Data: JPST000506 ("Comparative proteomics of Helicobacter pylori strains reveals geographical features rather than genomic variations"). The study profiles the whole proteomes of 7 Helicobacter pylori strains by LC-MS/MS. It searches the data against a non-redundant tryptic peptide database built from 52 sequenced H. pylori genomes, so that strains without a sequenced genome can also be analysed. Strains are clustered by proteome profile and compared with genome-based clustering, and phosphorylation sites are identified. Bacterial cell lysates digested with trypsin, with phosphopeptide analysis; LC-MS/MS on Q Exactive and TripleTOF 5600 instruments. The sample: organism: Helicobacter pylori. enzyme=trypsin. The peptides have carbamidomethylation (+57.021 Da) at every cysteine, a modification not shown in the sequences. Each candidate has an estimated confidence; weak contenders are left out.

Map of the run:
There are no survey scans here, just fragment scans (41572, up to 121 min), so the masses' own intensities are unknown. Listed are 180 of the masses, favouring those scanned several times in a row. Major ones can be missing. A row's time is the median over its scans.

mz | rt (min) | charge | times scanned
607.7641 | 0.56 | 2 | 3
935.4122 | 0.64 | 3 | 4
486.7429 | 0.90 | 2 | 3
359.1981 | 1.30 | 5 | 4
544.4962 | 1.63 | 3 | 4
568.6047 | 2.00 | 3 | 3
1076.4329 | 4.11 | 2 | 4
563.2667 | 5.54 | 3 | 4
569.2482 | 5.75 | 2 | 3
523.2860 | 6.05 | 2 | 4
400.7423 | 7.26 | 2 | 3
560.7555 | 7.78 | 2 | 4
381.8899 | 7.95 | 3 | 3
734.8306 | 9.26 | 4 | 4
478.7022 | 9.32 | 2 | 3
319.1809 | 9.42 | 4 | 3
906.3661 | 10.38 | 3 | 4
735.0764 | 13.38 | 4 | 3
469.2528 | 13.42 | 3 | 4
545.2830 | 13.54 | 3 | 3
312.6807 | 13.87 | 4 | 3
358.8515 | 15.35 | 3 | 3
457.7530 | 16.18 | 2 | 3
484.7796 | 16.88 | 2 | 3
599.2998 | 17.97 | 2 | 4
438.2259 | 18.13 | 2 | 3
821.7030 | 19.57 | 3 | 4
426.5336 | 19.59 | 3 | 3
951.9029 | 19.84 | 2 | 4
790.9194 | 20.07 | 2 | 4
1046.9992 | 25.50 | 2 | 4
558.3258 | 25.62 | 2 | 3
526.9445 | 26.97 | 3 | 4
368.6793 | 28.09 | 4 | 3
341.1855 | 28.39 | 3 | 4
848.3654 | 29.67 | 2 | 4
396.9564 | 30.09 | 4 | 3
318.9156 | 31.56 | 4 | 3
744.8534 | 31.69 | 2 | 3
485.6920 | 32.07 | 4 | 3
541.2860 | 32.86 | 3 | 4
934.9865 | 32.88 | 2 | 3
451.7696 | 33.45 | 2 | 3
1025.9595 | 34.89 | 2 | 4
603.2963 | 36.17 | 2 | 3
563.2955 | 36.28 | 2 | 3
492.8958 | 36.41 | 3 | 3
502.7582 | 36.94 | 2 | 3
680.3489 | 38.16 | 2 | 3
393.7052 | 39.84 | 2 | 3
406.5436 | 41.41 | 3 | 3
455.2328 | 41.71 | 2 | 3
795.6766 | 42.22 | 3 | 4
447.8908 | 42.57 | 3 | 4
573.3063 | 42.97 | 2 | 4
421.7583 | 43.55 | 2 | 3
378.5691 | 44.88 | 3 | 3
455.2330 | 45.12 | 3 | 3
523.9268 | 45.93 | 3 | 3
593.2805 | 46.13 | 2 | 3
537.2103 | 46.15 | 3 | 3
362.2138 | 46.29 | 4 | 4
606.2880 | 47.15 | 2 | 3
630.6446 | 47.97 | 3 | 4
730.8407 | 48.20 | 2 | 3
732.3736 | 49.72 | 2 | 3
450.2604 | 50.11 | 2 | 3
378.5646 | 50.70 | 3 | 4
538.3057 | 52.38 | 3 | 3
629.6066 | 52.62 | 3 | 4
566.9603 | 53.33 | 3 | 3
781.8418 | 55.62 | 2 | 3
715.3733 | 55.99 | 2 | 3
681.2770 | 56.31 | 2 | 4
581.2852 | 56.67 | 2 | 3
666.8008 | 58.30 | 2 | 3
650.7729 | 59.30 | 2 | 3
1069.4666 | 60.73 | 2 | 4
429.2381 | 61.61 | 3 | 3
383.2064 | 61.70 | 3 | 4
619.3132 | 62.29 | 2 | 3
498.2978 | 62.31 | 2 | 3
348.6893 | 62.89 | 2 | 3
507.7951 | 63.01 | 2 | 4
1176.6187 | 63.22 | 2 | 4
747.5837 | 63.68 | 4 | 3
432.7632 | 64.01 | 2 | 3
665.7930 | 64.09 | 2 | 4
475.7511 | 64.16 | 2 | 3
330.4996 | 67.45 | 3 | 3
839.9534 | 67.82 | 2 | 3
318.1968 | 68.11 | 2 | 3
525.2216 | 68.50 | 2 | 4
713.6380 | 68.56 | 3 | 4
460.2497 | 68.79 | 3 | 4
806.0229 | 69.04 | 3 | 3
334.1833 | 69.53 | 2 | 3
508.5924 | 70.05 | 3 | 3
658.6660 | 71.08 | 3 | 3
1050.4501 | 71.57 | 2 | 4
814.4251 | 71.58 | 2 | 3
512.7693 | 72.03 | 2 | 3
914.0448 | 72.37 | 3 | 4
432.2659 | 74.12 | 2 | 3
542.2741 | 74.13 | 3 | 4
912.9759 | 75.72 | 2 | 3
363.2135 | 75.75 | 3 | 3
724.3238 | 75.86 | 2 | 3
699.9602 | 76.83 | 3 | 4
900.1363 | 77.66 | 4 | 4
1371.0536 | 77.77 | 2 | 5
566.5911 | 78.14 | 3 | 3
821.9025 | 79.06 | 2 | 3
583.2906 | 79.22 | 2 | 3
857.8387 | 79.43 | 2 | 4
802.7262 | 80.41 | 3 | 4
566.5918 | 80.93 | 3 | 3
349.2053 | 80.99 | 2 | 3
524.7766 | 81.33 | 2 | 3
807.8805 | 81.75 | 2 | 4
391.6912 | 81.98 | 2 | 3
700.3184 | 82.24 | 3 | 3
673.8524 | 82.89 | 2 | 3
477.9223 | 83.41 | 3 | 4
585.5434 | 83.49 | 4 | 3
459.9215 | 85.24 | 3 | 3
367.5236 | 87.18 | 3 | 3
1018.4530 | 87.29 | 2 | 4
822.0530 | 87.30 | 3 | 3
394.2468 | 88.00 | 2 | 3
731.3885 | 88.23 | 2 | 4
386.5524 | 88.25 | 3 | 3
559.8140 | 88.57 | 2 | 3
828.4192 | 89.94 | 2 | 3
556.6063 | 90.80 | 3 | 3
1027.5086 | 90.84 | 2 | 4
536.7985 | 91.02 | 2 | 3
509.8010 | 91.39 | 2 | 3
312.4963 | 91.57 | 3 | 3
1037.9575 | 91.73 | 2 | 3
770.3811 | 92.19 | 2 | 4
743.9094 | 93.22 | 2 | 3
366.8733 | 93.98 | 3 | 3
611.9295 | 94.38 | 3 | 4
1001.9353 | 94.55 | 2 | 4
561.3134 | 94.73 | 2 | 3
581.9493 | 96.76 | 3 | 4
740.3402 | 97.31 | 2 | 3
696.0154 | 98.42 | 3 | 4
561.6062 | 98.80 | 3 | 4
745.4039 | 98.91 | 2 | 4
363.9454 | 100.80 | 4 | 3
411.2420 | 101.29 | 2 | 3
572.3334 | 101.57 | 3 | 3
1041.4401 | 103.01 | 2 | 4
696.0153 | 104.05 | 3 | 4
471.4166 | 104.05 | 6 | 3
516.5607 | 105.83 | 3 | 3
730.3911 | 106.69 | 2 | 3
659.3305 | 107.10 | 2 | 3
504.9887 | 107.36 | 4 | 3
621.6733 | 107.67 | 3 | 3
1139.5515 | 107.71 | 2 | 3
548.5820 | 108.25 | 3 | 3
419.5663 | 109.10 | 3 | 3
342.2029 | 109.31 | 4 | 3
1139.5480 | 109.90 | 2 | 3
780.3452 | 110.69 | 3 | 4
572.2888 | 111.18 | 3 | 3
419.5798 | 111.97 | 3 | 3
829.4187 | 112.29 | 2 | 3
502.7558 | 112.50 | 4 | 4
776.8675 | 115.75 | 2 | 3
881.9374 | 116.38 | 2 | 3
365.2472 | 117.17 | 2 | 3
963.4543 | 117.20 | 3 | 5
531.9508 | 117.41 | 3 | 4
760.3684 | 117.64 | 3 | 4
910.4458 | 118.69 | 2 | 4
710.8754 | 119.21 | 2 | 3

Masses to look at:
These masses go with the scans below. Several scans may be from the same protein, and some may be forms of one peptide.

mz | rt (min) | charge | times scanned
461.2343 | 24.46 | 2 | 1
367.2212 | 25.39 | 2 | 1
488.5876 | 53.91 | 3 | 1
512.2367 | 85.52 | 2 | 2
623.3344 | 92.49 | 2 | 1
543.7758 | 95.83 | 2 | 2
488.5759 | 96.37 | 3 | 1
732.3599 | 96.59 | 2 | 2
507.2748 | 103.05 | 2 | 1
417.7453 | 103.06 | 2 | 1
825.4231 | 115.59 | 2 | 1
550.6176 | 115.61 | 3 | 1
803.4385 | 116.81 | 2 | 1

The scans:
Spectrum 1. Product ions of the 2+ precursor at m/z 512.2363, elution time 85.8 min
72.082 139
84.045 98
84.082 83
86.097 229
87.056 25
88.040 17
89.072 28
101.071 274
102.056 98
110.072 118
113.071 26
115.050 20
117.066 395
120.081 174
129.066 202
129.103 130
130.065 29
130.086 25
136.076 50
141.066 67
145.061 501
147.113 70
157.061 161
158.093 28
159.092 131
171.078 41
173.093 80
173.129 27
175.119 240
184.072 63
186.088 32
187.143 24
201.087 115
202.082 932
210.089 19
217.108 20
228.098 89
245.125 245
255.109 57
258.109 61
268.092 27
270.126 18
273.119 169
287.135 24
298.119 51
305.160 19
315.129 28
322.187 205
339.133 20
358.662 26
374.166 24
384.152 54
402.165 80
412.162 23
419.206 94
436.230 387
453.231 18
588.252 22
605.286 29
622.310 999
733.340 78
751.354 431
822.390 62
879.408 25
Peptide: SGGAEWNFR (prob. 0.99)
Protein: Flagellar hook protein FlgE (flgE, P50610)
Assignments: {"Imm-E-H2O": 84.045, "Imm-N": 87.056, "GA-CO internal": 101.071, "Imm-E": 102.056, "GG internal": 115.050, "a_2": 117.066, "Imm-F": 120.081, "GA internal": 129.066, "b_2": 145.061, "y_1-NH3": 158.093, "Imm-W": 159.092, "AE-CO internal": 173.093, "y_1": 175.119, "b_3-H2O": 184.072, "GGA internal": 186.088, "AE internal": 201.087, "b_3": 202.082, "a_4": 245.125, "b_4-H2O": 255.109, "GAE internal": 258.109, "b_4": 273.119, "y_2-NH3": 305.160, "GGAE internal": 315.129, "y_2": 322.187, "a_5": 374.166, "b_5-H2O": 384.152, "b_5": 402.165, "y_3-NH3": 419.206, "y_3": 436.230, "y_4-NH3": 605.286, "y_4": 622.310, "y_5-H2O": 733.340, "y_5": 751.354, "y_6": 822.390, "y_7": 879.408}

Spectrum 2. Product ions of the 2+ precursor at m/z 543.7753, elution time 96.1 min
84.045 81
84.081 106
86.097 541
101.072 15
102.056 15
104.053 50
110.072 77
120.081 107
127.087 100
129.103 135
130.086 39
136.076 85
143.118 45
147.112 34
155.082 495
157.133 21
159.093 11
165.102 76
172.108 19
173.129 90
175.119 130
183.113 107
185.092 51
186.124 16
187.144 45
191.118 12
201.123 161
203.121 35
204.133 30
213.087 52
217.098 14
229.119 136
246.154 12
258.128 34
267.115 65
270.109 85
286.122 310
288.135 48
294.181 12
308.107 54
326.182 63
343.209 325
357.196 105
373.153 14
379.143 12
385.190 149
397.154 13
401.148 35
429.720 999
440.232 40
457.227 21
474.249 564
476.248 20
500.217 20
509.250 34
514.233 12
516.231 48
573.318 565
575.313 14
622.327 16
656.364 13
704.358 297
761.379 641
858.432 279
Peptide: IDPGMVMPAR (prob. 0.99)
Protein: Flagellar hook protein FlgE (flgE, P50610)
Assignments: {"Imm-L/I": 86.097, "Imm-M": 104.053, "PG-CO internal": 127.087, "PG internal": 155.082, "y_1": 175.119, "DP-CO internal": 185.092, "a_2": 201.123, "DP internal": 213.087, "b_2": 229.119, "y_2": 246.154, "DPG internal": 270.109, "PGM internal": 286.122, "GMV internal": 288.135, "y_3-NH3": 326.182, "y_3": 343.209, "PGMV internal": 385.190, "DPGM internal": 401.148, "y_8++": 429.720, "y_4-NH3": 457.227, "y_4": 474.249, "b_5": 514.233, "PGMVM internal": 516.231, "y_5": 573.318, "y_6": 704.358, "y_7": 761.379, "y_8": 858.432}

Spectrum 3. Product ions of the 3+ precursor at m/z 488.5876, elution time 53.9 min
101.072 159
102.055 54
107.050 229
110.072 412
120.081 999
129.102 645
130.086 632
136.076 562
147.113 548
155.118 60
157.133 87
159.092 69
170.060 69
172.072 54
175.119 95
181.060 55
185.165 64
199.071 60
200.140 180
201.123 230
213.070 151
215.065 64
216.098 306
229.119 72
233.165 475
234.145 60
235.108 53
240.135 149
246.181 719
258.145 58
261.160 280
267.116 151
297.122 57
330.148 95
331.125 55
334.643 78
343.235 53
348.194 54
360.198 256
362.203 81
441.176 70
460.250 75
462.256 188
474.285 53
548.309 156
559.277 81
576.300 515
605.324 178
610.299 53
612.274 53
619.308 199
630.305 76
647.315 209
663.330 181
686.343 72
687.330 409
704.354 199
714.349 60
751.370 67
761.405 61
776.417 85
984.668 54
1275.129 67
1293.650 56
Peptide: IFSQGNIQNTDVK (prob. 0.99)
Protein: Flagellar hook protein FlgE (flgE, P50610)
Assignments: {"Imm-Q": 101.072, "Imm-F": 120.081, "y_1-H2O": 129.102, "y_1-NH3": 130.086, "y_1": 147.113, "GN internal": 172.072, "SQ internal": 216.098, "a_2": 233.165, "FS internal": 235.108, "y_2": 246.181, "b_2": 261.160, "NTD internal": 331.125, "b_3": 348.194, "y_4": 462.256, "y_5-NH3": 559.277, "y_5": 576.300, "b_6": 647.315, "y_6-H2O": 686.343, "y_6-NH3": 687.330, "y_6": 704.354}

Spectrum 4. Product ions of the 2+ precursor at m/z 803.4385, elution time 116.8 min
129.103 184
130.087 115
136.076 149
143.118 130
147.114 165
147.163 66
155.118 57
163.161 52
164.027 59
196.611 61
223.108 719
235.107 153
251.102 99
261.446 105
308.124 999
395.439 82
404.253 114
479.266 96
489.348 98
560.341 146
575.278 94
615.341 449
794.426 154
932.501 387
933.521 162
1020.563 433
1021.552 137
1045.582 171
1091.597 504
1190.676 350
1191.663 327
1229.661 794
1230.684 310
Peptide: GLSGTVASLDSETLKK (prob. 0.90)
Protein: Transporter (HK440_03405, A0AAE7AT12)
Assignments: {"y_1-H2O": 129.103, "y_1-NH3": 130.087, "a_2": 143.118, "y_1": 147.114, "y_4": 489.348, "precursor-H2O++": 794.426, "y_8": 933.521, "y_9": 1020.563, "y_10": 1091.597, "y_11": 1190.676}

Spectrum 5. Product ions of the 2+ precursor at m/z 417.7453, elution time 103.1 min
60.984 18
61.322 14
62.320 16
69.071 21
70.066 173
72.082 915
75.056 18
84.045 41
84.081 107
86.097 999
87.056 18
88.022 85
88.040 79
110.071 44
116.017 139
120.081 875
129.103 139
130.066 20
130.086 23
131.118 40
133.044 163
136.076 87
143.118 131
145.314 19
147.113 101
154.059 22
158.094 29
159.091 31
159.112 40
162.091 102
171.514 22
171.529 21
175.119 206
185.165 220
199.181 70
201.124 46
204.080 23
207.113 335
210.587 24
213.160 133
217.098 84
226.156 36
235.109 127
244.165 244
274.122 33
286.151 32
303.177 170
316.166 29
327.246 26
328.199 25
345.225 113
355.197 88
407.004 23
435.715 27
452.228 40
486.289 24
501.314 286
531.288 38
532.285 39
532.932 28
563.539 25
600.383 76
Peptide: FSVGVGLR (prob. 0.85); else anything else (prob. 0.15)
Protein: Transporter (HK440_03405, A0AAE7AT12)
Assignments: {"Imm-V": 72.082, "Imm-L/I": 86.097, "Imm-F": 120.081, "y_1-NH3": 158.094, "y_1": 175.119, "a_2": 207.113, "b_2-H2O": 217.098, "b_2": 235.109, "b_3-H2O": 316.166, "y_3-NH3": 328.199, "y_3": 345.225, "y_5": 501.314, "y_6": 600.383}

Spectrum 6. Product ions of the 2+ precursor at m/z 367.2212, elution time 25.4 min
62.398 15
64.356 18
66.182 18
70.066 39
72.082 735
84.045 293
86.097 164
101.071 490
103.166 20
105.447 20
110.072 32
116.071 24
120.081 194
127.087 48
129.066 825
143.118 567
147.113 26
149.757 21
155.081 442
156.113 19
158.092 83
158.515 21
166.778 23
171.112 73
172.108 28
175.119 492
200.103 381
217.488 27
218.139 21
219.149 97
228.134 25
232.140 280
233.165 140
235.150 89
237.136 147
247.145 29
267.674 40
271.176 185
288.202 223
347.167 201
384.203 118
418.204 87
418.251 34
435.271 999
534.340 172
Peptide: AGAVFIR (prob. 0.98)
Protein: UDP-3-O-acylglucosamine N-acyltransferase (lpxD, A0AB74KQY5)
Assignments: {"Imm-V": 72.082, "Imm-L/I": 86.097, "a_2": 101.071, "Imm-F": 120.081, "b_2": 129.066, "AV-CO internal": 143.118, "y_1-NH3": 158.092, "AV internal": 171.112, "a_3": 172.108, "y_1": 175.119, "b_3": 200.103, "VF-CO internal": 219.149, "GAV internal": 228.134, "VF internal": 247.145, "y_4++": 267.674, "y_2-NH3": 271.176, "y_2": 288.202, "y_3": 435.271, "y_4": 534.340}

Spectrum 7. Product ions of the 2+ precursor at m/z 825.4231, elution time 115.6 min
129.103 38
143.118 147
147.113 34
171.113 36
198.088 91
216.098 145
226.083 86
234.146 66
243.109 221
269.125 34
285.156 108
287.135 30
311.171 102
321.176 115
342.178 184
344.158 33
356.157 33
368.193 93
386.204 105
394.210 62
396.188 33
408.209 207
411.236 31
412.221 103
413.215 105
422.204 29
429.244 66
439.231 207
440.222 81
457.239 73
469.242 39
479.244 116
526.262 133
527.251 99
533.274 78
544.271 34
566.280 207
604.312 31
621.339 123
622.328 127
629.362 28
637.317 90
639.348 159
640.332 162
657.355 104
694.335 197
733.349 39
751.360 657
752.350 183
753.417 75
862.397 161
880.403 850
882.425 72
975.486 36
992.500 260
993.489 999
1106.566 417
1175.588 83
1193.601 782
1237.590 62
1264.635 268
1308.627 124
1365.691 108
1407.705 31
Peptide: GLNTASLIEGGASASSSK (prob. 0.99)
Protein: Flagellar hook protein FlgE (flgE, P50610)
Assignments: {"y_1-H2O": 129.103, "a_2": 143.118, "y_1": 147.113, "b_2": 171.113, "NT-H2O internal": 198.088, "NT internal": 216.098, "y_2": 234.146, "NTA-H2O internal": 269.125, "b_3": 285.156, "NTA internal": 287.135, "y_3": 321.176, "b_4-H2O": 368.193, "b_4": 386.204, "y_4": 408.209, "a_5": 429.244, "b_5-H2O": 439.231, "b_5-NH3": 440.222, "b_5": 457.239, "y_5": 479.244, "b_6-H2O": 526.262, "b_6-NH3": 527.251, "b_6": 544.271, "y_6": 566.280, "a_7": 629.362, "y_7": 637.317, "b_7-H2O": 639.348, "b_7-NH3": 640.332, "b_7": 657.355, "y_8": 694.335, "y_9-H2O": 733.349, "y_9": 751.360, "b_8-NH3": 753.417, "y_10-H2O": 862.397, "y_10": 880.403, "y_11-H2O": 975.486, "y_11": 993.489, "y_12": 1106.566, "y_13-H2O": 1175.588, "y_13": 1193.601, "y_14": 1264.635, "y_15": 1365.691}

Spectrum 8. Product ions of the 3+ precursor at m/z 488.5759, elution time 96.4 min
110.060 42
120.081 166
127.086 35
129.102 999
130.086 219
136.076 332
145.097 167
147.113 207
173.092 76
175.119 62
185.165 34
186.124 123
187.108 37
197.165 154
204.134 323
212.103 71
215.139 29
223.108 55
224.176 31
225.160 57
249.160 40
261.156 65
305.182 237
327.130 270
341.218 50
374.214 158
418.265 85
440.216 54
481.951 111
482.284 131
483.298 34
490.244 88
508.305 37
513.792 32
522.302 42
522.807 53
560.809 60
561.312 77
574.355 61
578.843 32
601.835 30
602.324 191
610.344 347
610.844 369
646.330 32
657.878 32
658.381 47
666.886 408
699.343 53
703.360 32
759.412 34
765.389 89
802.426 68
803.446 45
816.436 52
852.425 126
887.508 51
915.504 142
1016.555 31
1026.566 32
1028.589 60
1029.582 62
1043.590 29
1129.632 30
Peptide: ATPNDISYIDQAR (prob. 0.99)
Protein: UDP-3-O-acylglucosamine N-acyltransferase (lpxD, A0AB74KQY5)
Assignments: {"Imm-Y": 136.076, "a_2": 145.097, "b_2": 173.092, "y_1": 175.119, "y_3": 374.214, "y_5": 602.324, "b_7": 699.343, "y_6": 765.389, "y_7": 852.425}
Another precursor seems to contribute: KLVNRFEGVLTGK (3+, m/z 487.62): y_1 147.113, y_2 204.134, y_3 305.182, y_4 418.265, y_6 574.355, b_7 887.508

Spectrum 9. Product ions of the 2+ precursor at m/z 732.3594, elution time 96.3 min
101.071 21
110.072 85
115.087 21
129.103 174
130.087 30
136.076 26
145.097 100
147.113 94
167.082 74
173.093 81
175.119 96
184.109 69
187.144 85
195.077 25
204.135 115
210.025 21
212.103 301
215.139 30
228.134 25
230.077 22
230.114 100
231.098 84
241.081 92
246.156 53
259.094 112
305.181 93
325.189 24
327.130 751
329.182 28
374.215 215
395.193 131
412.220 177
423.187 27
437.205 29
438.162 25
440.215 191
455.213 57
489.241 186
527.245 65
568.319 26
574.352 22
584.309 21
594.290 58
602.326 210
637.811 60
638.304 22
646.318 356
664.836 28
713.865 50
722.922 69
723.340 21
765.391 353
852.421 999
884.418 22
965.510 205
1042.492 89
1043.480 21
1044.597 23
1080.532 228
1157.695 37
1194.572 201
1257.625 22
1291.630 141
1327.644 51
The same neutral mass as scan 8, in a different charge state and at about the same time. Recurring here: that scan's b_2, y_1, y_3, y_5, y_6 and y_7.
Peptide: ATPNDISYIDQAR (prob. 0.99)
Protein: UDP-3-O-acylglucosamine N-acyltransferase (lpxD, A0AB74KQY5)
Assignments: {"Imm-Q": 101.071, "Imm-Y": 136.076, "a_2": 145.097, "b_2": 173.093, "y_1": 175.119, "PN-CO internal": 184.109, "PN internal": 212.103, "ND internal": 230.077, "y_2": 246.156, "PND internal": 327.130, "y_3": 374.215, "PNDI internal": 440.215, "y_4": 489.241, "PNDIS internal": 527.245, "b_6-H2O": 594.290, "y_5": 602.326, "y_11-NH3++": 637.811, "y_11++": 646.318, "y_6": 765.391, "y_7": 852.421, "y_8": 965.510, "y_9": 1080.532, "y_10": 1194.572, "y_11": 1291.630}

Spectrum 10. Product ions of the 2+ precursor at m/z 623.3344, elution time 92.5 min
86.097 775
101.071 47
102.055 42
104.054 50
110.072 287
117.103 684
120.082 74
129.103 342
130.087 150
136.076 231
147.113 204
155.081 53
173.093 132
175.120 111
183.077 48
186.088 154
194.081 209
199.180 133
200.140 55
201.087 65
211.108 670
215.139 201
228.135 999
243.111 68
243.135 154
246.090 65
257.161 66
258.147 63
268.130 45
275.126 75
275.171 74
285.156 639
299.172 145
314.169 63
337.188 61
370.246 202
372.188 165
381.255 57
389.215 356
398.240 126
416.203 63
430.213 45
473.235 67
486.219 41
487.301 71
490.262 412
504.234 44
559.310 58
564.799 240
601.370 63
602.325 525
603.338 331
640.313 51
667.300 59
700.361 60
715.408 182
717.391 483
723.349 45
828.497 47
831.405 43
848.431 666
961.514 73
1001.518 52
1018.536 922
Peptide: VQGLMNLTNQK (prob. 0.99)
Protein: Transporter (HK440_03405, A0AAE7AT12)
Assignments: {"Imm-L/I": 86.097, "Imm-Q": 101.071, "Imm-M": 104.054, "y_1-H2O": 129.103, "y_1-NH3": 130.087, "y_1": 147.113, "QG internal": 186.088, "a_2": 200.140, "b_2-NH3": 211.108, "LT internal": 215.139, "b_2": 228.135, "NQ internal": 243.111, "MN internal": 246.090, "a_3": 257.161, "y_2-NH3": 258.147, "b_3-NH3": 268.130, "y_2": 275.171, "b_3": 285.156, "QGL internal": 299.172, "a_4": 370.246, "y_3-NH3": 372.188, "y_3": 389.215, "b_4": 398.240, "y_7-NH3++": 416.203, "QGLM internal": 430.213, "y_4-NH3": 473.235, "y_4": 490.262, "y_10-H2O++": 564.799, "y_6-NH3": 700.361, "y_6": 717.391, "y_7-NH3": 831.405, "y_7": 848.431, "y_8": 961.514, "y_9-NH3": 1001.518, "y_9": 1018.536}

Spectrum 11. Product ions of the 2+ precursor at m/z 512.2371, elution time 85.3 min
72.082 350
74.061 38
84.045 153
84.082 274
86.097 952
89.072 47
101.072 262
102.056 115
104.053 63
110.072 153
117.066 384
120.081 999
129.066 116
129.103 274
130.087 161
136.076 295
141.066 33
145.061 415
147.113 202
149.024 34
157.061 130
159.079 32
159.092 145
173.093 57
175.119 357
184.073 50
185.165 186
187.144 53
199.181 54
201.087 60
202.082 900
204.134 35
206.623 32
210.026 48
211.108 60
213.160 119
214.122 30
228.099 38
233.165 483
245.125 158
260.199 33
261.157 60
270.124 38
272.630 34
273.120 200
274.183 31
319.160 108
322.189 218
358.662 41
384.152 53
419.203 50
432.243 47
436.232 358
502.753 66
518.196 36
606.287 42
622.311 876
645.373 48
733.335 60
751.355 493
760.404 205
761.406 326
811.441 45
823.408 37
The same precursor as scan 1. Recurring here: scan 1's b_2, b_3, b_4, y_1, y_2, y_3, y_4 and y_5.
Peptide: SGGAEWNFR (prob. 0.99)
Protein: Flagellar hook protein FlgE (flgE, P50610)
Assignments: {"Imm-E-H2O": 84.045, "GA-CO internal": 101.072, "Imm-E": 102.056, "a_2": 117.066, "Imm-F": 120.081, "GA internal": 129.066, "b_2": 145.061, "Imm-W": 159.092, "AE-CO internal": 173.093, "y_1": 175.119, "b_3-H2O": 184.073, "AE internal": 201.087, "b_3": 202.082, "a_4": 245.125, "b_4": 273.120, "y_2": 322.189, "b_5-H2O": 384.152, "y_3-NH3": 419.203, "y_3": 436.232, "y_4": 622.311, "y_5": 751.355}

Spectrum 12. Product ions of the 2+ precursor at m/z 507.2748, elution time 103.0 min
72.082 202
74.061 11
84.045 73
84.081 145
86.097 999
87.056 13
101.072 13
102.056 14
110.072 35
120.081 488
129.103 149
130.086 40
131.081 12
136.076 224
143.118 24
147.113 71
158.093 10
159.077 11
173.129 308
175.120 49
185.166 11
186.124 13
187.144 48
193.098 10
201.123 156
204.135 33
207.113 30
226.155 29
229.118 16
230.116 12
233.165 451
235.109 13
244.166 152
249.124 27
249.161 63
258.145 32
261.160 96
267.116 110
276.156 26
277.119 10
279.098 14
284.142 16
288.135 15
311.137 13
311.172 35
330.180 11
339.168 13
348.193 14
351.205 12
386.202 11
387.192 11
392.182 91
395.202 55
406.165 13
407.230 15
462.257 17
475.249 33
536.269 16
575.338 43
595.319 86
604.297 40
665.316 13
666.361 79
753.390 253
Peptide: IFSASLGYR (prob. 0.98)
Protein: Transporter (HK440_03405, A0AAE7AT12)
Assignments: {"Imm-L/I": 86.097, "Imm-F": 120.081, "SA-CO internal": 131.081, "Imm-Y": 136.076, "y_1-NH3": 158.093, "SA internal": 159.077, "SL-CO internal": 173.129, "y_1": 175.120, "SL internal": 201.123, "FS-CO internal": 207.113, "a_2": 233.165, "FS internal": 235.109, "SLG internal": 258.145, "b_2": 261.160, "b_3-H2O": 330.180, "b_3": 348.193, "y_3": 395.202, "y_5": 595.319, "y_6": 666.361, "y_7": 753.390}

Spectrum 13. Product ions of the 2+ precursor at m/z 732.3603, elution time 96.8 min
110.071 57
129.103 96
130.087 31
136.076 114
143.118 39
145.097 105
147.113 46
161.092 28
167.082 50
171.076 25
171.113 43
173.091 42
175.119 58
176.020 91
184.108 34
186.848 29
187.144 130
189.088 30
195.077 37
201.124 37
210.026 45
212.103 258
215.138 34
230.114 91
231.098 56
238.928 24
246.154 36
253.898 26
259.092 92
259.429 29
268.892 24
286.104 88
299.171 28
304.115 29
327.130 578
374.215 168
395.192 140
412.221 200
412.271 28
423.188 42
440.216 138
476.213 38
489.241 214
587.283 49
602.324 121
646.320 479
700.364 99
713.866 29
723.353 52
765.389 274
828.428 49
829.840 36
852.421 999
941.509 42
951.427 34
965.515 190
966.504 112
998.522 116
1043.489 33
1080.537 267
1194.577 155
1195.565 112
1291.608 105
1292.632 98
Same neutral mass as scan 8, in a different charge state and at about the same time. The peaks in common include scan 8's b_2, y_1, y_3, y_5, y_6 and y_7.
Peptide: ATPNDISYIDQAR (prob. 0.99)
Protein: UDP-3-O-acylglucosamine N-acyltransferase (lpxD, A0AB74KQY5)
Assignments: {"Imm-Y": 136.076, "a_2": 145.097, "b_2": 173.091, "y_1": 175.119, "PN-CO internal": 184.108, "IS internal": 201.124, "PN internal": 212.103, "y_2": 246.154, "PND internal": 327.130, "y_3": 374.215, "PNDI internal": 440.216, "y_4": 489.241, "y_5": 602.324, "y_11++": 646.320, "precursor-H2O++": 723.353, "y_6": 765.389, "y_7": 852.421, "y_8": 965.515, "y_9": 1080.537, "y_10": 1194.577, "y_11": 1291.608}

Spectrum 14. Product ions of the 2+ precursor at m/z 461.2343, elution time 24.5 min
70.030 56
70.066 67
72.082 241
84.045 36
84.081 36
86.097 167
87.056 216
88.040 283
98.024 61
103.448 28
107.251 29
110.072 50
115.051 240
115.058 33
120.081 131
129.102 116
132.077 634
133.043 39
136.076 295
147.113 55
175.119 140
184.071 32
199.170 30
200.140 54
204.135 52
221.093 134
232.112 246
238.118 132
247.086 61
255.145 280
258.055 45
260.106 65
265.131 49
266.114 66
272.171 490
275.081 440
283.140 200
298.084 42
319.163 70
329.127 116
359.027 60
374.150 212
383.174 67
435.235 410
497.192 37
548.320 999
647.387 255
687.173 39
Peptide: NCVLYPR (prob. 0.99)
Protein: UDP-3-O-acylglucosamine N-acyltransferase (lpxD, A0AB74KQY5)
Assignments: {"Imm-P": 70.066, "Imm-V": 72.082, "Imm-L/I": 86.097, "a_1": 87.056, "Imm-C(cam)": 133.043, "Imm-Y": 136.076, "y_1": 175.119, "CV-CO internal": 232.112, "a_2": 247.086, "y_2-NH3": 255.145, "b_2-NH3": 258.055, "CV internal": 260.106, "y_2": 272.171, "b_2": 275.081, "b_3": 374.150, "y_3": 435.235, "y_4": 548.320, "y_5": 647.387}

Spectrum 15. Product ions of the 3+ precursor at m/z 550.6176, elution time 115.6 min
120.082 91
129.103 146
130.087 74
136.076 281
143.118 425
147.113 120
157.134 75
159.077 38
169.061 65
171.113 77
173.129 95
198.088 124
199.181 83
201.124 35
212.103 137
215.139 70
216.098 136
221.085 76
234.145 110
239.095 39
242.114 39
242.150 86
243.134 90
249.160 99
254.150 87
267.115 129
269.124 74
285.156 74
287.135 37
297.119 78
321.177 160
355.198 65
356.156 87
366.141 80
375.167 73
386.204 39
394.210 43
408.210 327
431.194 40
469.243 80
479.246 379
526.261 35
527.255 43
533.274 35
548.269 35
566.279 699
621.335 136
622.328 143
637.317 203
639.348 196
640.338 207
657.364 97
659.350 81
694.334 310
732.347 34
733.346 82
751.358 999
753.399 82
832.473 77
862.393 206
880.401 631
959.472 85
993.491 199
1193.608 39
Same neutral mass as scan 7, at another charge and at about the same time. The peaks in common include scan 7's y_5, y_6, y_7, y_8, y_9, y_10, y_11 and y_13.
Peptide: GLNTASLIEGGASASSSK (prob. 0.99)
Protein: Flagellar hook protein FlgE (flgE, P50610)
Assignments: {"y_1-H2O": 129.103, "y_1-NH3": 130.087, "a_2": 143.118, "y_1": 147.113, "AS internal": 159.077, "b_2": 171.113, "SL-CO internal": 173.129, "NT-H2O internal": 198.088, "SL internal": 201.124, "IE-CO internal": 215.139, "NT internal": 216.098, "y_2": 234.145, "IE internal": 243.134, "NTA-H2O internal": 269.124, "b_3": 285.156, "NTA internal": 287.135, "y_3": 321.177, "b_4": 386.204, "y_4": 408.210, "y_5": 479.246, "b_6-H2O": 526.261, "y_6-H2O": 548.269, "y_6": 566.279, "y_7": 637.317, "b_7-H2O": 639.348, "b_7-NH3": 640.338, "b_7": 657.364, "y_8": 694.334, "y_9-H2O": 733.346, "y_9": 751.358, "y_10-H2O": 862.393, "y_10": 880.401, "y_11": 993.491, "y_13": 1193.608}

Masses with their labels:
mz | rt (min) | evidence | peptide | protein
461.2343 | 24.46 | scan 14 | NCVLYPR | lpxD
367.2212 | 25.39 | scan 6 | AGAVFIR | lpxD
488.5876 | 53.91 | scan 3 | IFSQGNIQNTDVK | flgE
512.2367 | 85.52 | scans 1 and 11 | SGGAEWNFR | flgE
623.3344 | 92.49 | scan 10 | VQGLMNLTNQK | Transporter (A0AAE7AT12)
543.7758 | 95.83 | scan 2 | IDPGMVMPAR | flgE
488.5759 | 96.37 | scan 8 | ATPNDISYIDQAR | lpxD
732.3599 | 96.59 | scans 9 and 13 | ATPNDISYIDQAR | lpxD
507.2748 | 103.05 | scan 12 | IFSASLGYR | Transporter (A0AAE7AT12)
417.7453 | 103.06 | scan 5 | FSVGVGLR | Transporter (A0AAE7AT12)
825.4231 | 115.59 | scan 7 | GLNTASLIEGGASASSSK | flgE
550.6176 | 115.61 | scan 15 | GLNTASLIEGGASASSSK | flgE
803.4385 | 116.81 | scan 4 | GLSGTVASLDSETLKK | Transporter (A0AAE7AT12)

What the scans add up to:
- Scans 1, 2, 3, 7, 11 and 15: 4 peptides of Flagellar hook protein FlgE (flgE, P50610). These scans cover residues 80-92, 170-179, 459-476 and 505-513 of its 718 residues.
- Scans 4, 5, 10 and 12: 4 peptides of Transporter (HK440_03405, A0AAE7AT12). These scans cover residues 148-158, 241-248, 462-477 and 578-586 of its 587 residues.
- Scans 6, 8, 9, 13 and 14: 3 peptides of UDP-3-O-acylglucosamine N-acyltransferase (lpxD, A0AB74KQY5). These scans cover residues 31-43, 53-59 and 144-150 of its 336 residues.